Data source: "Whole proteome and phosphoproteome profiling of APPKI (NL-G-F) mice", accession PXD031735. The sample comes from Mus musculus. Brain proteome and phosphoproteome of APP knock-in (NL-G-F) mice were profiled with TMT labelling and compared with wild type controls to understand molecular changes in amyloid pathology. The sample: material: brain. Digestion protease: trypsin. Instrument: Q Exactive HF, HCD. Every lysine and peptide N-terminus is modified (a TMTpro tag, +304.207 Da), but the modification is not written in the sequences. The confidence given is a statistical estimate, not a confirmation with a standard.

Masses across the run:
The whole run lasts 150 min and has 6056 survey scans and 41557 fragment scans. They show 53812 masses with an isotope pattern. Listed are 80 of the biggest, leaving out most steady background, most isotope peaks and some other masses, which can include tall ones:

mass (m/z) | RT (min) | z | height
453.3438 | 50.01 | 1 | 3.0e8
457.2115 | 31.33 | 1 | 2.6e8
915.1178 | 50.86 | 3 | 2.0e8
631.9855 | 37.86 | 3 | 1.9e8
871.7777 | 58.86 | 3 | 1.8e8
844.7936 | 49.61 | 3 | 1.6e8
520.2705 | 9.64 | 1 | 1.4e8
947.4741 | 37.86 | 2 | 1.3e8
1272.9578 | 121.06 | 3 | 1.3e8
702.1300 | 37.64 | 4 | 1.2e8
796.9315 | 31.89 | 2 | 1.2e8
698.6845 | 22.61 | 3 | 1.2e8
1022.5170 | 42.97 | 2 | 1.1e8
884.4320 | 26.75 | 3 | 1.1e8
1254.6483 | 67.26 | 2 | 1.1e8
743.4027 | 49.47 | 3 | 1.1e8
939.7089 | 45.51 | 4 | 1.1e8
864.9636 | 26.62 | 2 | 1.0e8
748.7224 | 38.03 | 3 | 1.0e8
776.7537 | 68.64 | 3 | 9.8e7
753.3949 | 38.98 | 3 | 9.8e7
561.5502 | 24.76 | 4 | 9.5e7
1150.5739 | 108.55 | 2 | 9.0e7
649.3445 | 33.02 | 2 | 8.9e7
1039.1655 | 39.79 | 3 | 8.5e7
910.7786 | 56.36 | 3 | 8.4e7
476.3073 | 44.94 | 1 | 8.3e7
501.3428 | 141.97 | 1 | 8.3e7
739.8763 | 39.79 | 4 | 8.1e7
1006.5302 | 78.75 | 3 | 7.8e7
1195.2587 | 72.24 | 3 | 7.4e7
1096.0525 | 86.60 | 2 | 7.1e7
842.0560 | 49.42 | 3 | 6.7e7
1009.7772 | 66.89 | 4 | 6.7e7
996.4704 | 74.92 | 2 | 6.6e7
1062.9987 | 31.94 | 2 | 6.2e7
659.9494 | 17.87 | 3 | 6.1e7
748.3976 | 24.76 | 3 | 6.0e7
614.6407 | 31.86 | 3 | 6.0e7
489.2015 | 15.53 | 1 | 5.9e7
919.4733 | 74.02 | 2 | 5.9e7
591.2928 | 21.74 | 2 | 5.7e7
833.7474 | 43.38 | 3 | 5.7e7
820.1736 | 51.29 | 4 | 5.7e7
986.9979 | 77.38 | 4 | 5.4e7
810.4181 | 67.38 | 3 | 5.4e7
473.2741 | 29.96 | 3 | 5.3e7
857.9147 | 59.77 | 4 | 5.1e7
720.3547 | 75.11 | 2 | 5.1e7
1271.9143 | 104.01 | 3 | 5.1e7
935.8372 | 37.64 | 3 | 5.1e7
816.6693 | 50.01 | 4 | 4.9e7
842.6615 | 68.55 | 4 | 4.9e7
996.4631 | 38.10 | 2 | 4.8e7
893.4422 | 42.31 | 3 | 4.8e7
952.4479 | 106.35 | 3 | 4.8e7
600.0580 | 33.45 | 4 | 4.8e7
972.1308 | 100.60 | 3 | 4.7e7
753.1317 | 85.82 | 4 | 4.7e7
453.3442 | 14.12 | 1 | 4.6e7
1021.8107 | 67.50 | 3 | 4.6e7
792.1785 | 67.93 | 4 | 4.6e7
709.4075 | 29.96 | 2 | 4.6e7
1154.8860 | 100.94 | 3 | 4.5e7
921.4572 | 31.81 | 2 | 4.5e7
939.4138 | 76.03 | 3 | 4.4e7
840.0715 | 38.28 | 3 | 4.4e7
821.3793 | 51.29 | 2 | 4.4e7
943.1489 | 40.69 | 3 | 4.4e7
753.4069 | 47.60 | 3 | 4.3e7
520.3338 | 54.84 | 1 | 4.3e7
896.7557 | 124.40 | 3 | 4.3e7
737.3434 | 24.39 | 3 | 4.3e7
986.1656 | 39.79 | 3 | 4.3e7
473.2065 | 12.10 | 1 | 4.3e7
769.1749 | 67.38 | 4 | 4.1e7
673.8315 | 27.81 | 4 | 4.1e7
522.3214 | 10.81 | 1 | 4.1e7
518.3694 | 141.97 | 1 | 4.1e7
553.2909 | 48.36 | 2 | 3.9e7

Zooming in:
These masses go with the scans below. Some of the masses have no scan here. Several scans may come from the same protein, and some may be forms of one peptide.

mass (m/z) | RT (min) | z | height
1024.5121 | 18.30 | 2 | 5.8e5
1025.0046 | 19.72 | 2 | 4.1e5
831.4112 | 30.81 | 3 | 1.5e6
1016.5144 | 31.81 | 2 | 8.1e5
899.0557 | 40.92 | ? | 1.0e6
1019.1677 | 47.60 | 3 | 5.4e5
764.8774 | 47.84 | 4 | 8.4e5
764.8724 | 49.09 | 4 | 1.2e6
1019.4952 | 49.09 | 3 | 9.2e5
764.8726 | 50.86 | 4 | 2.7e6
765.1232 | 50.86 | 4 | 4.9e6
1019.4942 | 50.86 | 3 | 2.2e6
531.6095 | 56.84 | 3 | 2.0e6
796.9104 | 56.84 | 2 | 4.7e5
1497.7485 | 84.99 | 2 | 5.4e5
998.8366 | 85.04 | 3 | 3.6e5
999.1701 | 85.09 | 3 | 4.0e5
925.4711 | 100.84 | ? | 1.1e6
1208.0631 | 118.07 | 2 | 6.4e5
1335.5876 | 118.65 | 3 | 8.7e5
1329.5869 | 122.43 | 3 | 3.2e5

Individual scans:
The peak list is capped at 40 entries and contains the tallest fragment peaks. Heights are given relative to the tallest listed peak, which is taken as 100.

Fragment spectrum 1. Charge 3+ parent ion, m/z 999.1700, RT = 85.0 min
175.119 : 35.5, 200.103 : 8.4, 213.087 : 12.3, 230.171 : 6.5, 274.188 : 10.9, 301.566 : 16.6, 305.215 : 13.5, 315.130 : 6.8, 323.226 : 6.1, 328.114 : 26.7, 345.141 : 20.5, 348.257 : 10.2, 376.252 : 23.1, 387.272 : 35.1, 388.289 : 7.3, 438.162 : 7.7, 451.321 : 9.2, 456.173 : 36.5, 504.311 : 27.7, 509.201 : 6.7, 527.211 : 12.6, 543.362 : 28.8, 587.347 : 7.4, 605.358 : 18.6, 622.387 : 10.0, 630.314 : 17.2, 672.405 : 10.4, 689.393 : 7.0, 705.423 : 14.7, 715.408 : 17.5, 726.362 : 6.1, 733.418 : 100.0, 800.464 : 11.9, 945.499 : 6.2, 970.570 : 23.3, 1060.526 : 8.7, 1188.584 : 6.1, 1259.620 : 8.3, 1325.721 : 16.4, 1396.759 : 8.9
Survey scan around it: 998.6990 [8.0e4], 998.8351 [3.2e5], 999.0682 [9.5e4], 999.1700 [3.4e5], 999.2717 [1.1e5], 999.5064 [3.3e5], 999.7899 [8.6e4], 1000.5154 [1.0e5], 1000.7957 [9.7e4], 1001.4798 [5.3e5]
Peptide matches:
- AQTQPDDQAIQAGS(+79.97)TQGLQEGVLVR picked at isotope +1 (prob. 55%)
- AQTQPDDQAIQAGST(+79.97)QGLQEGVLVR picked at isotope +1 (prob. 45%)
The site of the modification is ambiguous.
Protein: A-kinase anchor protein 5 (Akap5, D3YVF0)
Ions assigned (best match):
175.12: y1
200.10: internal QA
213.09: internal PD
274.19: y2
305.22: cleaved tag
315.13: internal DQA
328.11: internal PDD
348.26: a1
376.25: b1
387.27: y3
456.17: internal QPDD
504.31: b2
527.21: internal PDDQA
543.36: y5
587.35: b3-H2O
605.36: b3
672.41: y6
705.42: a4
715.41: b4-H2O
733.42: b4
800.46: y7
945.50: b6
970.57: y9
1060.53: b7
1188.58: b8
1259.62: b9
1325.72: y13-H3PO4
1396.76: y14-H3PO4

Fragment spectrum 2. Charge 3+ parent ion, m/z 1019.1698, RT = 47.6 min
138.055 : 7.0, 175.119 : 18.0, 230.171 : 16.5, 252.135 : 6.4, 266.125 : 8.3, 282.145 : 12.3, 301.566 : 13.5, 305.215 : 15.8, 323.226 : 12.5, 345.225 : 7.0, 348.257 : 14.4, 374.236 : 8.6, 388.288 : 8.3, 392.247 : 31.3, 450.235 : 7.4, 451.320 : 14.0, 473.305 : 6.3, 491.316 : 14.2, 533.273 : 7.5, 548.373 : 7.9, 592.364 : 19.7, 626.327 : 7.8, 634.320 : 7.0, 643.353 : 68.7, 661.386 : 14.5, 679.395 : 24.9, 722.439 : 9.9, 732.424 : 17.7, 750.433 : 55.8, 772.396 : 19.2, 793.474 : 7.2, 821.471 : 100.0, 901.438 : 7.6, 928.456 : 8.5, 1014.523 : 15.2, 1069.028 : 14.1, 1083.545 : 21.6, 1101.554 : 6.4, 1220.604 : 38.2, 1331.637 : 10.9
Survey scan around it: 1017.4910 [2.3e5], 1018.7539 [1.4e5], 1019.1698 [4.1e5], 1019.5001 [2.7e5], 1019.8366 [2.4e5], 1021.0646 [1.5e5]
Peptide matches:
- SVTSAAPPSPATTHQHS(+79.97)LEEPSNGIR (prob. 90%)
Protein: A-kinase anchor protein 5 (Akap5, D3YVF0)
Ions assigned:
175.12: y1
266.13: internal HQ
282.15: internal PPS
305.22: cleaved tag
345.23: y3
392.25: b1
450.24: internal PPSPA
473.31: b2-H2O
491.32: b2
592.36: b3
626.33: y6-NH3
643.35: y6
661.39: b4-H2O
679.40: b4
722.44: a5
732.42: b5-H2O
750.43: b5
772.40: y7
793.47: a6
821.47: b6
901.44: y8
928.46: y17-H3PO4²⁺
1014.52: y9
1069.03: b18-H2O²⁺
1083.55: y10-H3PO4
1220.60: y11-H3PO4

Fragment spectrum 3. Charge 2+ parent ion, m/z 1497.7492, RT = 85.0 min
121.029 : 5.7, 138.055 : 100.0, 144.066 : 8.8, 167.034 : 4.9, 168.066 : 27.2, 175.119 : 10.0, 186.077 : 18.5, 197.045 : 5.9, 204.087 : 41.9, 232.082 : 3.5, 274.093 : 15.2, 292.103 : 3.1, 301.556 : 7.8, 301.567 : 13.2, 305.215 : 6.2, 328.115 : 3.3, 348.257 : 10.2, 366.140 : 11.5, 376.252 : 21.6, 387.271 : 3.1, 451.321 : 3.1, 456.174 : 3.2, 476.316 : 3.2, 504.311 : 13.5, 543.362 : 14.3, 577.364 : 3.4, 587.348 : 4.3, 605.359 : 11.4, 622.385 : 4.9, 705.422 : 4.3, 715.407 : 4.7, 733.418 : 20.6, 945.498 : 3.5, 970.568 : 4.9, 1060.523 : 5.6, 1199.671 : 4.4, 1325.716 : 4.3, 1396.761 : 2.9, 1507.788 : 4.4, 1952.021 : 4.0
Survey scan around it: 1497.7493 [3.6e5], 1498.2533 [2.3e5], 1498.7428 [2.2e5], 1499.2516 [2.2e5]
Peptide matches:
- AQTQPDDQAIQAGS(+79.97)TQGLQEGVLVR (prob. 95%)
Protein: A-kinase anchor protein 5 (Akap5, D3YVF0)
Ions assigned:
175.12: y1
305.22: cleaved tag
328.12: internal PDD
348.26: a1
376.25: b1
387.27: y3
456.17: internal QPDD
476.32: a2
504.31: b2
543.36: y5
577.36: a3
587.35: b3-H2O
605.36: b3
705.42: a4
715.41: b4-H2O
733.42: b4
945.50: b6
970.57: y9
1060.52: b7
1199.67: y11
1325.72: y13-H3PO4
1396.76: y14-H3PO4
1952.02: y19-H3PO4

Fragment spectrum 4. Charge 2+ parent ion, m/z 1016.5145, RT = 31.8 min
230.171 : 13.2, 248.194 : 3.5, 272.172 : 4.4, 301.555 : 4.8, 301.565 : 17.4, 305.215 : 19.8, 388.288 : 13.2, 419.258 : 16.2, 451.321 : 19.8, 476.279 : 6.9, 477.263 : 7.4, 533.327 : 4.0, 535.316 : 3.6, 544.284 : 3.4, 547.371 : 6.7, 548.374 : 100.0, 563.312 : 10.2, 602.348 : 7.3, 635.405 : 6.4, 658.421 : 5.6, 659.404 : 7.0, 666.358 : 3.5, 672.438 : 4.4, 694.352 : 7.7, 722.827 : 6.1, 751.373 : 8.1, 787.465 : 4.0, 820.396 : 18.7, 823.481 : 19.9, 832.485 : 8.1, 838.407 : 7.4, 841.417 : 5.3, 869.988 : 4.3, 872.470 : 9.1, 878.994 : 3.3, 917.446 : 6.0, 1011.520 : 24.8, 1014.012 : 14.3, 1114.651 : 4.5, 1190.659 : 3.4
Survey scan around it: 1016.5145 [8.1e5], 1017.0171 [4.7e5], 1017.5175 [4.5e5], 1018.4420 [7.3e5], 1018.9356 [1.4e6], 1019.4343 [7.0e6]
Peptide matches:
- NGSMGS(+79.97)PVNQQPK (prob. 99%)
Protein: Protein FAM219A (Fam219a, Q9D772)
Ions assigned:
305.22: cleaved tag
419.26: b1
451.32: y1
476.28: b2
535.32: a3
548.37: y2
563.31: b3
658.42: y3-H2O
659.40: y3-NH3
666.36: a4
694.35: b4
751.37: b5
787.47: y4-NH3
820.40: b6-H3PO4
917.45: b7-H3PO4
1114.65: y7

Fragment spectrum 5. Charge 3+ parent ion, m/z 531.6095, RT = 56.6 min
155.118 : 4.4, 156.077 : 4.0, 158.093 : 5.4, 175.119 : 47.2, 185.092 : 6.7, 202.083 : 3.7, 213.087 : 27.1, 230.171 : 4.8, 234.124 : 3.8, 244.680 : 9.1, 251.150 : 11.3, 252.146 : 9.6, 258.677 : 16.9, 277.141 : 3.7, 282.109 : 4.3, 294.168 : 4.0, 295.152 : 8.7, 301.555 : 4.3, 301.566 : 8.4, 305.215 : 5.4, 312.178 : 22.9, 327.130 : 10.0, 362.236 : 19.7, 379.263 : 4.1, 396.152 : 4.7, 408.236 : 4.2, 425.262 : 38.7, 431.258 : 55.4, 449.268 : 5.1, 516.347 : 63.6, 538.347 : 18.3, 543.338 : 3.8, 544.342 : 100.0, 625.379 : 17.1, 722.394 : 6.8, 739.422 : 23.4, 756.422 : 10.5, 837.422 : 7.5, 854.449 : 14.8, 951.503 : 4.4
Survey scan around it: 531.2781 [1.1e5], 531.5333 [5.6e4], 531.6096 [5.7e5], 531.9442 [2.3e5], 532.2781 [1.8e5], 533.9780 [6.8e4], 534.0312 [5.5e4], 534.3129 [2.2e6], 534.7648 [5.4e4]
Peptide matches:
- GS(+79.97)LPDNSILHR (prob. 99%)
Protein: Sorbin and SH3 domain-containing protein 2 (Sorbs2, Q3UTJ2)
Ions assigned:
158.09: y1-NH3
175.12: y1
185.09: internal PD-CO
202.08: internal NS
213.09: internal PD
251.15: internal LH
294.17: y2-H2O
295.15: y2-NH3
305.22: cleaved tag
312.18: y2
327.13: internal PDN
362.24: b1
408.24: y3-NH3
425.26: y3
431.26: b2-H3PO4
538.35: y4
544.34: b3-H3PO4
625.38: y5
722.39: y6-NH3
739.42: y6
756.42: b5-H3PO4
837.42: y7-NH3
854.45: y7
951.50: y8

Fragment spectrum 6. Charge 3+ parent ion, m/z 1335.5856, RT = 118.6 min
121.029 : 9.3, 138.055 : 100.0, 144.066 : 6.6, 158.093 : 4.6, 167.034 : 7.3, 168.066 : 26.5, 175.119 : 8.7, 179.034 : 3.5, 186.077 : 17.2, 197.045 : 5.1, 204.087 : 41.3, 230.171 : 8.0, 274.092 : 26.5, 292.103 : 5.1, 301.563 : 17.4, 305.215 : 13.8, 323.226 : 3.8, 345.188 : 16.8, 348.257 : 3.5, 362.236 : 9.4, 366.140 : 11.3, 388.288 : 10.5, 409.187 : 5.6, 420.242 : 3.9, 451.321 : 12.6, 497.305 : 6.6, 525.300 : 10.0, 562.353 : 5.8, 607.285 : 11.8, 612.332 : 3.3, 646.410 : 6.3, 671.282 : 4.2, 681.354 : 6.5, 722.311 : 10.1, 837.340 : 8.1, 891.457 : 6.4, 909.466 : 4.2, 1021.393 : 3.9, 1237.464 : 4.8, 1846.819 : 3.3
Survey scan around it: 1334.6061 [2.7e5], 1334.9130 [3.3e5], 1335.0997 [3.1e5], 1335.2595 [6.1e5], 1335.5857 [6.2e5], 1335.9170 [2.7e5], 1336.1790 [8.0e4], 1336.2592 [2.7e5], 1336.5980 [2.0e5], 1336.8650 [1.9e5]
Peptide matches:
- GYSS(+79.97)LDQS(+79.97)PDEKPLVALDTDSDDDFDM(+15.99)SR picked at isotope +2 (prob. 30%)
- GYSS(+79.97)LDQSPDEKPLVALDTDS(+79.97)DDDFDM(+15.99)SR picked at isotope +2 (prob. 30%)
- GYSS(+79.97)LDQSPDEKPLVALDT(+79.97)DSDDDFDM(+15.99)SR picked at isotope +2 (prob. 20%)
The site of the modification is ambiguous.
Protein: Protein FAM219A (Fam219a, Q9D772)
Ions assigned (best match):
158.09: y1-NH3
175.12: y1
305.22: cleaved tag
345.19: y3-CH4SO
362.24: b1
409.19: y3
497.31: a2
525.30: b2
607.29: y5-CH4SO
612.33: b3
671.28: y5
681.35: b4-H3PO4
722.31: y6-CH4SO
837.34: y7-CH4SO
909.47: b6-H3PO4

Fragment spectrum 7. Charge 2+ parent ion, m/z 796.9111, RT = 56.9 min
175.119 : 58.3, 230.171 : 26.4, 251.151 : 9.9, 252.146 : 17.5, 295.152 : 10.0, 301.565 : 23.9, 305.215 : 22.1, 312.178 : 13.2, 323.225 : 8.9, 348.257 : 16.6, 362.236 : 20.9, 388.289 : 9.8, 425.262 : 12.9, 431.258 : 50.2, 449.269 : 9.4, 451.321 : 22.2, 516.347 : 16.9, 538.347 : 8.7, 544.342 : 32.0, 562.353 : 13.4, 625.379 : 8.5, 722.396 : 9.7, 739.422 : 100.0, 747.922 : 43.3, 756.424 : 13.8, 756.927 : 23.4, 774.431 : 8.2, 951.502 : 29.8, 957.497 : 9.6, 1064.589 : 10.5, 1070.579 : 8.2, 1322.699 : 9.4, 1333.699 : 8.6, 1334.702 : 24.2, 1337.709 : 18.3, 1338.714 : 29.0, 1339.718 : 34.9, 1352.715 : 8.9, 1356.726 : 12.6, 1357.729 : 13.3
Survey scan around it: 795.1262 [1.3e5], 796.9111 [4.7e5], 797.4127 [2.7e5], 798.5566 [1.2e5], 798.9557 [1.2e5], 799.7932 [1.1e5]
Same neutral mass as scan 5, at another charge and at about the same time. The peaks in common include that scan's b1, y1, y2, y3, y4, y5, y6 and y8.
Peptide matches:
- GS(+79.97)LPDNSILHR (prob. 99%)
Protein: Sorbin and SH3 domain-containing protein 2 (Sorbs2, Q3UTJ2)
Ions assigned:
175.12: y1
251.15: internal LH
295.15: y2-NH3
305.22: cleaved tag
312.18: y2
362.24: b1
425.26: y3
431.26: b2-H3PO4
538.35: y4
544.34: b3-H3PO4
625.38: y5
722.40: y6-NH3
739.42: y6
747.92: precursor-H3PO4²⁺
756.42: b5-H3PO4
951.50: y8
957.50: b7-H3PO4
1064.59: y9
1070.58: b8-H3PO4

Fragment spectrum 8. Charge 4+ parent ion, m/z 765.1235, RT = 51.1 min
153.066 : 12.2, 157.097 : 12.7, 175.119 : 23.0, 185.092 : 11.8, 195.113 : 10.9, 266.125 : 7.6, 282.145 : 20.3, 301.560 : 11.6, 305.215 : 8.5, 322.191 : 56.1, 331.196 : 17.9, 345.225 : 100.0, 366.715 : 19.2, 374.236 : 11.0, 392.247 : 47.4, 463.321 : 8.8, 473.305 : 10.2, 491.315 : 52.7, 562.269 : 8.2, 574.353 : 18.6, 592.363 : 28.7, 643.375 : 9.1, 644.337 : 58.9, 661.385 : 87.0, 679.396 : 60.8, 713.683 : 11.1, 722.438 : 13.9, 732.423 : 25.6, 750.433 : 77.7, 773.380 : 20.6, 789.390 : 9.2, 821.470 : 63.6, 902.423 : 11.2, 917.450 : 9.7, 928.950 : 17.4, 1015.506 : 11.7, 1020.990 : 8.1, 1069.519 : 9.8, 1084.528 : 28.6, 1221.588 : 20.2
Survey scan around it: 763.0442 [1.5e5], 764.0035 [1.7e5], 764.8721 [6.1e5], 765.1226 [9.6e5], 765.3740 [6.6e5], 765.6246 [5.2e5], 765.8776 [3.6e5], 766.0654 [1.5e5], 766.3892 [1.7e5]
Peptide matches:
- SVTSAAPPSPAT(+79.97)THQHSLEEPSN(+0.98)GIR picked at isotope +1 (prob. 90%)
Protein: A-kinase anchor protein 5 (Akap5, D3YVF0)
Ions assigned:
157.10: internal PS-CO
175.12: y1
185.09: internal PS
195.11: internal PP
266.13: internal HQ
282.15: internal PPS
305.22: cleaved tag
345.23: y3
392.25: b1
463.32: a2
473.31: b2-H2O
491.32: b2
574.35: b3-H2O
592.36: b3
644.34: y6
661.39: b4-H2O
679.40: b4
722.44: a5
732.42: b5-H2O
750.43: b5
773.38: y7
821.47: b6
902.42: y8
928.95: y17-H3PO4²⁺
1015.51: y9
1020.99: y19-H3PO4²⁺
1069.52: b18-NH3²⁺
1084.53: y10-H2O
1221.59: y11-H2O

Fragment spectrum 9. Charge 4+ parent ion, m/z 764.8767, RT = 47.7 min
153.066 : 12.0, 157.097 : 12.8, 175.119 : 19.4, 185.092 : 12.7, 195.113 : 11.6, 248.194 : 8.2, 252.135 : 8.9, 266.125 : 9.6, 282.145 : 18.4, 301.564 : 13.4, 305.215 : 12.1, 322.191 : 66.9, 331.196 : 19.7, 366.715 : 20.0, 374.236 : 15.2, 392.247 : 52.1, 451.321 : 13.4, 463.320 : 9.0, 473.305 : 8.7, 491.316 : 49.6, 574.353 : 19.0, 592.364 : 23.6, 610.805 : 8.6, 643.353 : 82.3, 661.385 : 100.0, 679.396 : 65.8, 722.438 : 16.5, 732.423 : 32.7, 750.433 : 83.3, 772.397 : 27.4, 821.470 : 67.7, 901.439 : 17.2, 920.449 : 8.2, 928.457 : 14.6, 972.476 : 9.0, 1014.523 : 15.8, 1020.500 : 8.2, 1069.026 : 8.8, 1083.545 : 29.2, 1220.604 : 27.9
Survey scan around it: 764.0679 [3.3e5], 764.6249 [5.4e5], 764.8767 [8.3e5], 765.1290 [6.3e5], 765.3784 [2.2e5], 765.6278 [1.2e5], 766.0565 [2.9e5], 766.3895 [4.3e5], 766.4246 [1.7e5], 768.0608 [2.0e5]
Peptide matches:
- SVTSAAPPSPATTHQHS(+79.97)LEEPSNGIR picked at isotope +1 (prob. 99%)
Protein: A-kinase anchor protein 5 (Akap5, D3YVF0)
Ions assigned:
157.10: internal PS-CO
175.12: y1
185.09: internal PS
195.11: internal PP
266.13: internal HQ
282.15: internal PPS
305.22: cleaved tag
392.25: b1
463.32: a2
473.31: b2-H2O
491.32: b2
574.35: b3-H2O
592.36: b3
610.81: y11-H3PO4²⁺
643.35: y6
661.39: b4-H2O
679.40: b4
722.44: a5
732.42: b5-H2O
750.43: b5
772.40: y7
821.47: b6
901.44: y8
928.46: y17-H3PO4²⁺
1014.52: y9
1020.50: y19-H3PO4²⁺
1069.03: b18-H2O²⁺
1083.55: y10-H3PO4
1220.60: y11-H3PO4

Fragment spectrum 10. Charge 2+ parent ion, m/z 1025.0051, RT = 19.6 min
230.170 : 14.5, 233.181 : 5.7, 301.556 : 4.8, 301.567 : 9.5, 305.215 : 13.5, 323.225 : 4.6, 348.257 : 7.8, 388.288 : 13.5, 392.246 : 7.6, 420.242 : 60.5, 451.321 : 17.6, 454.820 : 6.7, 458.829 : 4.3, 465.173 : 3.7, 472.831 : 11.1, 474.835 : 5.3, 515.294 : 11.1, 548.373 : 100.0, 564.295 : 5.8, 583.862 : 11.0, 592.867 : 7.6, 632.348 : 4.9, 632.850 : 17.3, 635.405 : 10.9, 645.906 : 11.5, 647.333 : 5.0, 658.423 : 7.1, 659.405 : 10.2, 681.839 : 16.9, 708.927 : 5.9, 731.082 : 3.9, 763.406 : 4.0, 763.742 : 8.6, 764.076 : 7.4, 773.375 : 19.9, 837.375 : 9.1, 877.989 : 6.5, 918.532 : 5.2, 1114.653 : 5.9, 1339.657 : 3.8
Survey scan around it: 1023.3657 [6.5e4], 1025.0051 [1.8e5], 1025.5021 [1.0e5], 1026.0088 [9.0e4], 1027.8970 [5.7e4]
Relative to scan 4, this peptide measures about 16.98 Da heavier. Recurring here: scan 4's y1, y2 and y7.
Peptide matches:
- N(+0.98)GS(+79.97)M(+15.99)GSPVNQQPK (prob. 65%)
Protein: Protein FAM219A (Fam219a, Q9D772), if the peptide is right
Ions assigned:
305.22: cleaved tag
392.25: a1
420.24: b1
451.32: y1
548.37: y2
658.42: y3-H2O
659.41: y3-NH3
837.38: b6-H3PO4
918.53: y5
1114.65: y7

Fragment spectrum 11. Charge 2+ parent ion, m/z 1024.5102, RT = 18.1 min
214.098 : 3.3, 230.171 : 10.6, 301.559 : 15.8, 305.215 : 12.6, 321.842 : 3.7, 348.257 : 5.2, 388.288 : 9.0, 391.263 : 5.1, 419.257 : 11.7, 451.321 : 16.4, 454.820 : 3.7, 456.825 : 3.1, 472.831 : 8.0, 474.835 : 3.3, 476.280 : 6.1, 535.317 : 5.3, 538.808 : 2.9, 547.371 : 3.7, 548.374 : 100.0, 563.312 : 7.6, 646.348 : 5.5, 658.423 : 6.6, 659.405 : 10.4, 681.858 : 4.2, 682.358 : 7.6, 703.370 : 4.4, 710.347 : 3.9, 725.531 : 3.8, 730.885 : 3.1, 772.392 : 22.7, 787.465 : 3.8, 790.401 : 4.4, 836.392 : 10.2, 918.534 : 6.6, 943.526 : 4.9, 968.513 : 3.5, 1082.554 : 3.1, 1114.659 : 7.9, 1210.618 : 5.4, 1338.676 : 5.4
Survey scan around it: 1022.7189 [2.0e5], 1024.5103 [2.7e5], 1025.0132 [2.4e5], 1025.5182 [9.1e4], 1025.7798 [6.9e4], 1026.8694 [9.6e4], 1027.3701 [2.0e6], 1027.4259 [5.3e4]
Against scan 4, the neutral mass is about 15.99 Da heavier. Shared peaks include scan 4's b1, b2, b3, y1, y2 and y7. Shifted by that mass: that scan's b4 to 710.35.
Peptide matches:
- NGSM(+15.99)GS(+79.97)PVNQQPK (prob. 99%)
Protein: Protein FAM219A (Fam219a, Q9D772)
Ions assigned:
305.22: cleaved tag
391.26: a1
419.26: b1
451.32: y1
476.28: b2
535.32: a3
548.37: y2
563.31: b3
646.35: b4-CH4SO
658.42: y3-H2O
659.41: y3-NH3
703.37: b5-CH4SO
710.35: b4
787.47: y4-NH3
836.39: b6-H3PO4
918.53: y5
1114.66: y7
1338.68: y9

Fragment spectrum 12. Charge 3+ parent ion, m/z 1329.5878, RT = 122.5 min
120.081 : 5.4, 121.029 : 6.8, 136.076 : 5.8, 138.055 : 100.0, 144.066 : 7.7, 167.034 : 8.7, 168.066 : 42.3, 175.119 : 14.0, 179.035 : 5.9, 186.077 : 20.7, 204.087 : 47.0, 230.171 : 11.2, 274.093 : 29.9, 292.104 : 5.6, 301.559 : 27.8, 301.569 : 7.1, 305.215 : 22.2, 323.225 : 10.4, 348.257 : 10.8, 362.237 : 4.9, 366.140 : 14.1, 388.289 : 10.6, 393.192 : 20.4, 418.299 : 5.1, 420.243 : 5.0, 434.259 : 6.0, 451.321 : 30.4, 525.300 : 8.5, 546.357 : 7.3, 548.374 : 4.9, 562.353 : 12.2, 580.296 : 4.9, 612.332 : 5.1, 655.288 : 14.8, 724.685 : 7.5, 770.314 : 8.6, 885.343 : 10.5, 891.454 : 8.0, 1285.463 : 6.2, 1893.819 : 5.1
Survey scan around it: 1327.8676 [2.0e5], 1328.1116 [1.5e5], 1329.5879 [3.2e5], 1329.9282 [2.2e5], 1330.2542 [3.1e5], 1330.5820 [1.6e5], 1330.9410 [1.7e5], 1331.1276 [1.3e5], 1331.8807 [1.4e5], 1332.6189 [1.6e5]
Peptide matches:
- GYSSLDQS(+79.97)PDEKPLVALDTDS(+79.97)DDDFDMSR (prob. 30%)
- GYSS(+79.97)LDQSPDEKPLVALDTDS(+79.97)DDDFDMSR (prob. 30%)
- GYSSLDQS(+79.97)PDEKPLVALDT(+79.97)DSDDDFDMSR (prob. 15%)
- GYSS(+79.97)LDQSPDEKPLVALDT(+79.97)DSDDDFDMSR (prob. 15%)
The site of the modification is ambiguous.
Protein: Protein FAM219A (Fam219a, Q9D772)
Ions assigned (best match):
120.08: Imm-F
136.08: Imm-Y
175.12: y1
305.22: cleaved tag
362.24: b1
393.19: y3
525.30: b2
612.33: b3
655.29: y5
770.31: y6
885.34: y7
1285.46: y11-H3PO4
1893.82: y17-H3PO4

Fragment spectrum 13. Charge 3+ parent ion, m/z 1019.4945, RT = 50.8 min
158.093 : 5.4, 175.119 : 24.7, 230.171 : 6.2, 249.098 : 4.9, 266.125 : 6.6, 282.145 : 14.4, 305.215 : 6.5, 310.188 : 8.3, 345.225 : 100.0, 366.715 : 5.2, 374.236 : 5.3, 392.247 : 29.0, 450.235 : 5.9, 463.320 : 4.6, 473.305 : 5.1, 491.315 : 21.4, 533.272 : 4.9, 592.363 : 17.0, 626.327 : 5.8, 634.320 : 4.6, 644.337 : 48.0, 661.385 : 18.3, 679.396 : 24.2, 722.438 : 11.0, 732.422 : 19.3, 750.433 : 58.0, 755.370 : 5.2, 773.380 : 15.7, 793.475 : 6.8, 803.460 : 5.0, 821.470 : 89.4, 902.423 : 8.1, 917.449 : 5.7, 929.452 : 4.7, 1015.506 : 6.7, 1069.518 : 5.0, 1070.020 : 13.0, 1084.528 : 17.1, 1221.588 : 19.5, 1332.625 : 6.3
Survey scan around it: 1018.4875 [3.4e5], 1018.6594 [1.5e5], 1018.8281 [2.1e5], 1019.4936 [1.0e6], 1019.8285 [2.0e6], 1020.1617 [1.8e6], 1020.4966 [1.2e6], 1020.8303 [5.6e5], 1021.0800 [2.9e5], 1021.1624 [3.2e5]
Relative to scan 2, the neutral mass is about 0.97 Da heavier. The peaks in common include that scan's b1, b2, b3, b4, b5, b6, y1 and y3. Moved by the same mass: scan 2's y6 to 644.34, y7 to 773.38, y8 to 902.42, y9 to 1015.51.
Peptide matches:
- SVTSAAPPSPAT(+79.97)THQHSLEEPSN(+0.98)GIR (prob. 90%)
Protein: A-kinase anchor protein 5 (Akap5, D3YVF0)
Ions assigned:
158.09: y1-NH3
175.12: y1
266.13: internal HQ
282.15: internal PPS
305.22: cleaved tag
345.23: y3
392.25: b1
450.24: internal PPSPA
463.32: a2
473.31: b2-H2O
491.32: b2
592.36: b3
626.33: y6-H2O
644.34: y6
661.39: b4-H2O
679.40: b4
722.44: a5
732.42: b5-H2O
750.43: b5
755.37: y7-H2O
773.38: y7
793.48: a6
803.46: b6-H2O
821.47: b6
902.42: y8
1015.51: y9
1069.52: b18-NH3²⁺
1084.53: y10-H2O
1221.59: y11-H2O

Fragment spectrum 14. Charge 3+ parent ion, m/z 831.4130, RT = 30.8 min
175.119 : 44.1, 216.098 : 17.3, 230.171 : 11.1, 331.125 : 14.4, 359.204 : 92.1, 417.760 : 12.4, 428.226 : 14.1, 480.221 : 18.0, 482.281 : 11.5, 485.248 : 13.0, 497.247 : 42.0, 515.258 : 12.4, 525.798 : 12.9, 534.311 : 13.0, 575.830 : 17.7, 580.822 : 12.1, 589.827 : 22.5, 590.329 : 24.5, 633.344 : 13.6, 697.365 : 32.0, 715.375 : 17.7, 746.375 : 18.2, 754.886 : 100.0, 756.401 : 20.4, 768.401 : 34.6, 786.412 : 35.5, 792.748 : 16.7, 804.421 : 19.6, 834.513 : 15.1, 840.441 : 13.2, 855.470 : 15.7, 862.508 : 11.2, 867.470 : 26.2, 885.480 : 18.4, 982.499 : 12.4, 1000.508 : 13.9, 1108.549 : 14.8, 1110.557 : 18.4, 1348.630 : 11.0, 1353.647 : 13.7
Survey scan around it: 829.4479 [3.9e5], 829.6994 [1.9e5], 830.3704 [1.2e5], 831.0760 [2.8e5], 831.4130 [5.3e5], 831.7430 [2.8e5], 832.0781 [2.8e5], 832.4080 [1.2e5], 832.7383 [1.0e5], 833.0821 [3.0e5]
Peptide matches:
- RQSSVTSQSQDVASLSS(+79.97)PSR picked at isotope +1 (prob. 95%)
Protein: Calcium-transporting ATPase (Atp2b2, S4R1C4)
Ions assigned:
175.12: y1
216.10: internal QS
331.13: internal SQD
359.20: y3
428.23: y4-H3PO4
482.28: b6²⁺
515.26: y5-H3PO4
525.80: b7²⁺
580.82: b8-H2O²⁺
589.83: b8²⁺
590.33: b8²⁺ isotope
633.34: b9²⁺
715.38: y7-H3PO4
746.38: b11-NH3²⁺
754.89: b11²⁺
786.41: y8-H3PO4
804.42: b12²⁺
834.51: a5
862.51: b5
885.48: y9-H3PO4
1000.51: y10-H3PO4

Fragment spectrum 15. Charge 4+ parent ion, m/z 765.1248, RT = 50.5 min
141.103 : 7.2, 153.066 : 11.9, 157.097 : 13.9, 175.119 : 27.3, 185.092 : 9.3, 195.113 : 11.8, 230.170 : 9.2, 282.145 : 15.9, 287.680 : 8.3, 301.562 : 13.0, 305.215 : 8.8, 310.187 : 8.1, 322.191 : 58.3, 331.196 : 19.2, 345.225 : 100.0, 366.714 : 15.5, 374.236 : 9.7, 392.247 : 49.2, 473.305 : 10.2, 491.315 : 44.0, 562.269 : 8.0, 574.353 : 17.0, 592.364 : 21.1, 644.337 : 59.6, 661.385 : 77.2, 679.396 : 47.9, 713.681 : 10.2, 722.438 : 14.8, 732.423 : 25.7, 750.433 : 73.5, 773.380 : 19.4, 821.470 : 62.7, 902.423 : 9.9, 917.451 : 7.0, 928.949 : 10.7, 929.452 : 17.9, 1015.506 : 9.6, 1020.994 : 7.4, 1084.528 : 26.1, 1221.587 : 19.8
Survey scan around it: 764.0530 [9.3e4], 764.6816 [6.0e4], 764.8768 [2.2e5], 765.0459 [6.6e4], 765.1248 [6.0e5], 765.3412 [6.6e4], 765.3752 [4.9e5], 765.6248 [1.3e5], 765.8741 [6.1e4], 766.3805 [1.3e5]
Peptide matches:
- SVTSAAPPSPAT(+79.97)THQHSLEEPSN(+0.98)GIR picked at isotope +1 (prob. 90%)
Protein: A-kinase anchor protein 5 (Akap5, D3YVF0)
Ions assigned:
157.10: internal PS-CO
175.12: y1
185.09: internal PS
195.11: internal PP
282.15: internal PPS
305.22: cleaved tag
345.23: y3
392.25: b1
473.31: b2-H2O
491.32: b2
574.35: b3-H2O
592.36: b3
644.34: y6
661.39: b4-H2O
679.40: b4
722.44: a5
732.42: b5-H2O
750.43: b5
773.38: y7
821.47: b6
902.42: y8
928.95: y17-H3PO4²⁺
929.45: y17-H3PO4²⁺ isotope
1015.51: y9
1020.99: y19-H3PO4²⁺
1084.53: y10-H2O
1221.59: y11-H2O

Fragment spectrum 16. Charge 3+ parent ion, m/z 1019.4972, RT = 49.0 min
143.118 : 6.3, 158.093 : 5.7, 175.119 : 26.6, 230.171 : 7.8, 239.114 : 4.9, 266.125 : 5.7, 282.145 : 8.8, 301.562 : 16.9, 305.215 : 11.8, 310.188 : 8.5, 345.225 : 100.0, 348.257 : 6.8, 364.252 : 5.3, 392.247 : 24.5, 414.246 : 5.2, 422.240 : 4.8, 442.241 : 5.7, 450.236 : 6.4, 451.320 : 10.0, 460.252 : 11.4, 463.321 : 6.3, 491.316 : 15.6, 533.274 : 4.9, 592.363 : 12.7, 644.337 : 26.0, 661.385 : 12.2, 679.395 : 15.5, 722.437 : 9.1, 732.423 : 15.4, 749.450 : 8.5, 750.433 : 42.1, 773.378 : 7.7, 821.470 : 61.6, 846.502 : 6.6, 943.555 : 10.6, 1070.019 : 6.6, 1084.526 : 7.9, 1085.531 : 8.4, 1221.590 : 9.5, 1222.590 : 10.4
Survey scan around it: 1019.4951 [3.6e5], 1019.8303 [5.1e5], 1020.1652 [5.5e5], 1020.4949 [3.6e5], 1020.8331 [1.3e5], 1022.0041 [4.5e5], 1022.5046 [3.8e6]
Same precursor as scan 13, but 2 min earlier. A modification may sit on another residue here, which would move the fragments between the two sites. Recurring here: that scan's b3, b4, b5, b6, y1, y3, y6 and y7.
Peptide matches:
- SVTSAAPPS(+79.97)PATTHQHSLEEPSN(+0.98)GIR (prob. 90%)
Protein: A-kinase anchor protein 5 (Akap5, D3YVF0)
Ions assigned:
158.09: y1-NH3
175.12: y1
239.11: internal TH
266.13: internal HQ
305.22: cleaved tag
345.23: y3
364.25: a1
392.25: b1
442.24: y4-H2O
460.25: y4
463.32: a2
491.32: b2
592.36: b3
644.34: y6
661.39: b4-H2O
679.40: b4
722.44: a5
732.42: b5-H2O
750.43: b5
773.38: y7
821.47: b6
1084.53: y10-H2O
1085.53: y10-H2O isotope
1221.59: y11-H2O
1222.59: y11-H2O isotope

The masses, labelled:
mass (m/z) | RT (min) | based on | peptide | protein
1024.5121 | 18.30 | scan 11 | NGSM(+15.99)GS(+79.97)PVNQQPK | Fam219a
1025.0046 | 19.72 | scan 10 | N(+0.98)GS(+79.97)M(+15.99)GSPVNQQPK (uncertain) | Fam219a, if the peptide is right
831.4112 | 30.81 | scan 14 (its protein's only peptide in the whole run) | RQSSVTSQSQDVASLSS(+79.97)PSR picked at isotope +1 | Atp2b2 (rests on one peptide)
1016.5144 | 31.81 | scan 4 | NGSMGS(+79.97)PVNQQPK | Fam219a
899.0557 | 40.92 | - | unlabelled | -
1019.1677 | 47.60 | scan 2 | SVTSAAPPSPATTHQHS(+79.97)LEEPSNGIR | Akap5
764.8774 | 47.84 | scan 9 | SVTSAAPPSPATTHQHS(+79.97)LEEPSNGIR picked at isotope +1 | Akap5
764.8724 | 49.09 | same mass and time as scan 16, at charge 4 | SVTSAAPPS(+79.97)PATTHQHSLEEPSN(+0.98)GIR | Akap5
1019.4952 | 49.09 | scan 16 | SVTSAAPPS(+79.97)PATTHQHSLEEPSN(+0.98)GIR | Akap5
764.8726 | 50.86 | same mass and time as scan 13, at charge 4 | SVTSAAPPSPAT(+79.97)THQHSLEEPSN(+0.98)GIR | Akap5
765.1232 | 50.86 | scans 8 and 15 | SVTSAAPPSPAT(+79.97)THQHSLEEPSN(+0.98)GIR picked at isotope +1 | Akap5
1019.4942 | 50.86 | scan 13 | SVTSAAPPSPAT(+79.97)THQHSLEEPSN(+0.98)GIR | Akap5
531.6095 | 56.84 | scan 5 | GS(+79.97)LPDNSILHR | Sorbs2
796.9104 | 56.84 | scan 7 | GS(+79.97)LPDNSILHR | Sorbs2
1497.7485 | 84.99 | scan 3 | AQTQPDDQAIQAGS(+79.97)TQGLQEGVLVR | Akap5
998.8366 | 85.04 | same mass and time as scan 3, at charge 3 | AQTQPDDQAIQAGS(+79.97)TQGLQEGVLVR | Akap5
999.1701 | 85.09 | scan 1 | AQTQPDDQAIQAGS(+79.97)TQGLQEGVLVR picked at isotope +1 (site uncertain) | Akap5
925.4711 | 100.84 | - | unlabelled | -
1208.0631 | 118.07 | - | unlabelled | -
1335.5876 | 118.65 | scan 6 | GYSS(+79.97)LDQS(+79.97)PDEKPLVALDTDSDDDFDM(+15.99)SR picked at isotope +2 (site uncertain) | Fam219a
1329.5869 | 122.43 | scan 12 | GYSSLDQS(+79.97)PDEKPLVALDTDS(+79.97)DDDFDMSR (site uncertain) | Fam219a

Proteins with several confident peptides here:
- Scans 1, 2, 3, 8, 9, 13, 15 and 16: 2 peptides of A-kinase anchor protein 5 (Akap5, D3YVF0). These scans cover residues 158-182 and 254-279 of its 745 residues.
- Scans 4, 6, 11 and 12: 2 peptides of Protein FAM219A (Fam219a, Q9D772). These scans cover residues 39-51 and 67-95 of its 157 residues. Scan 10 may belong here too.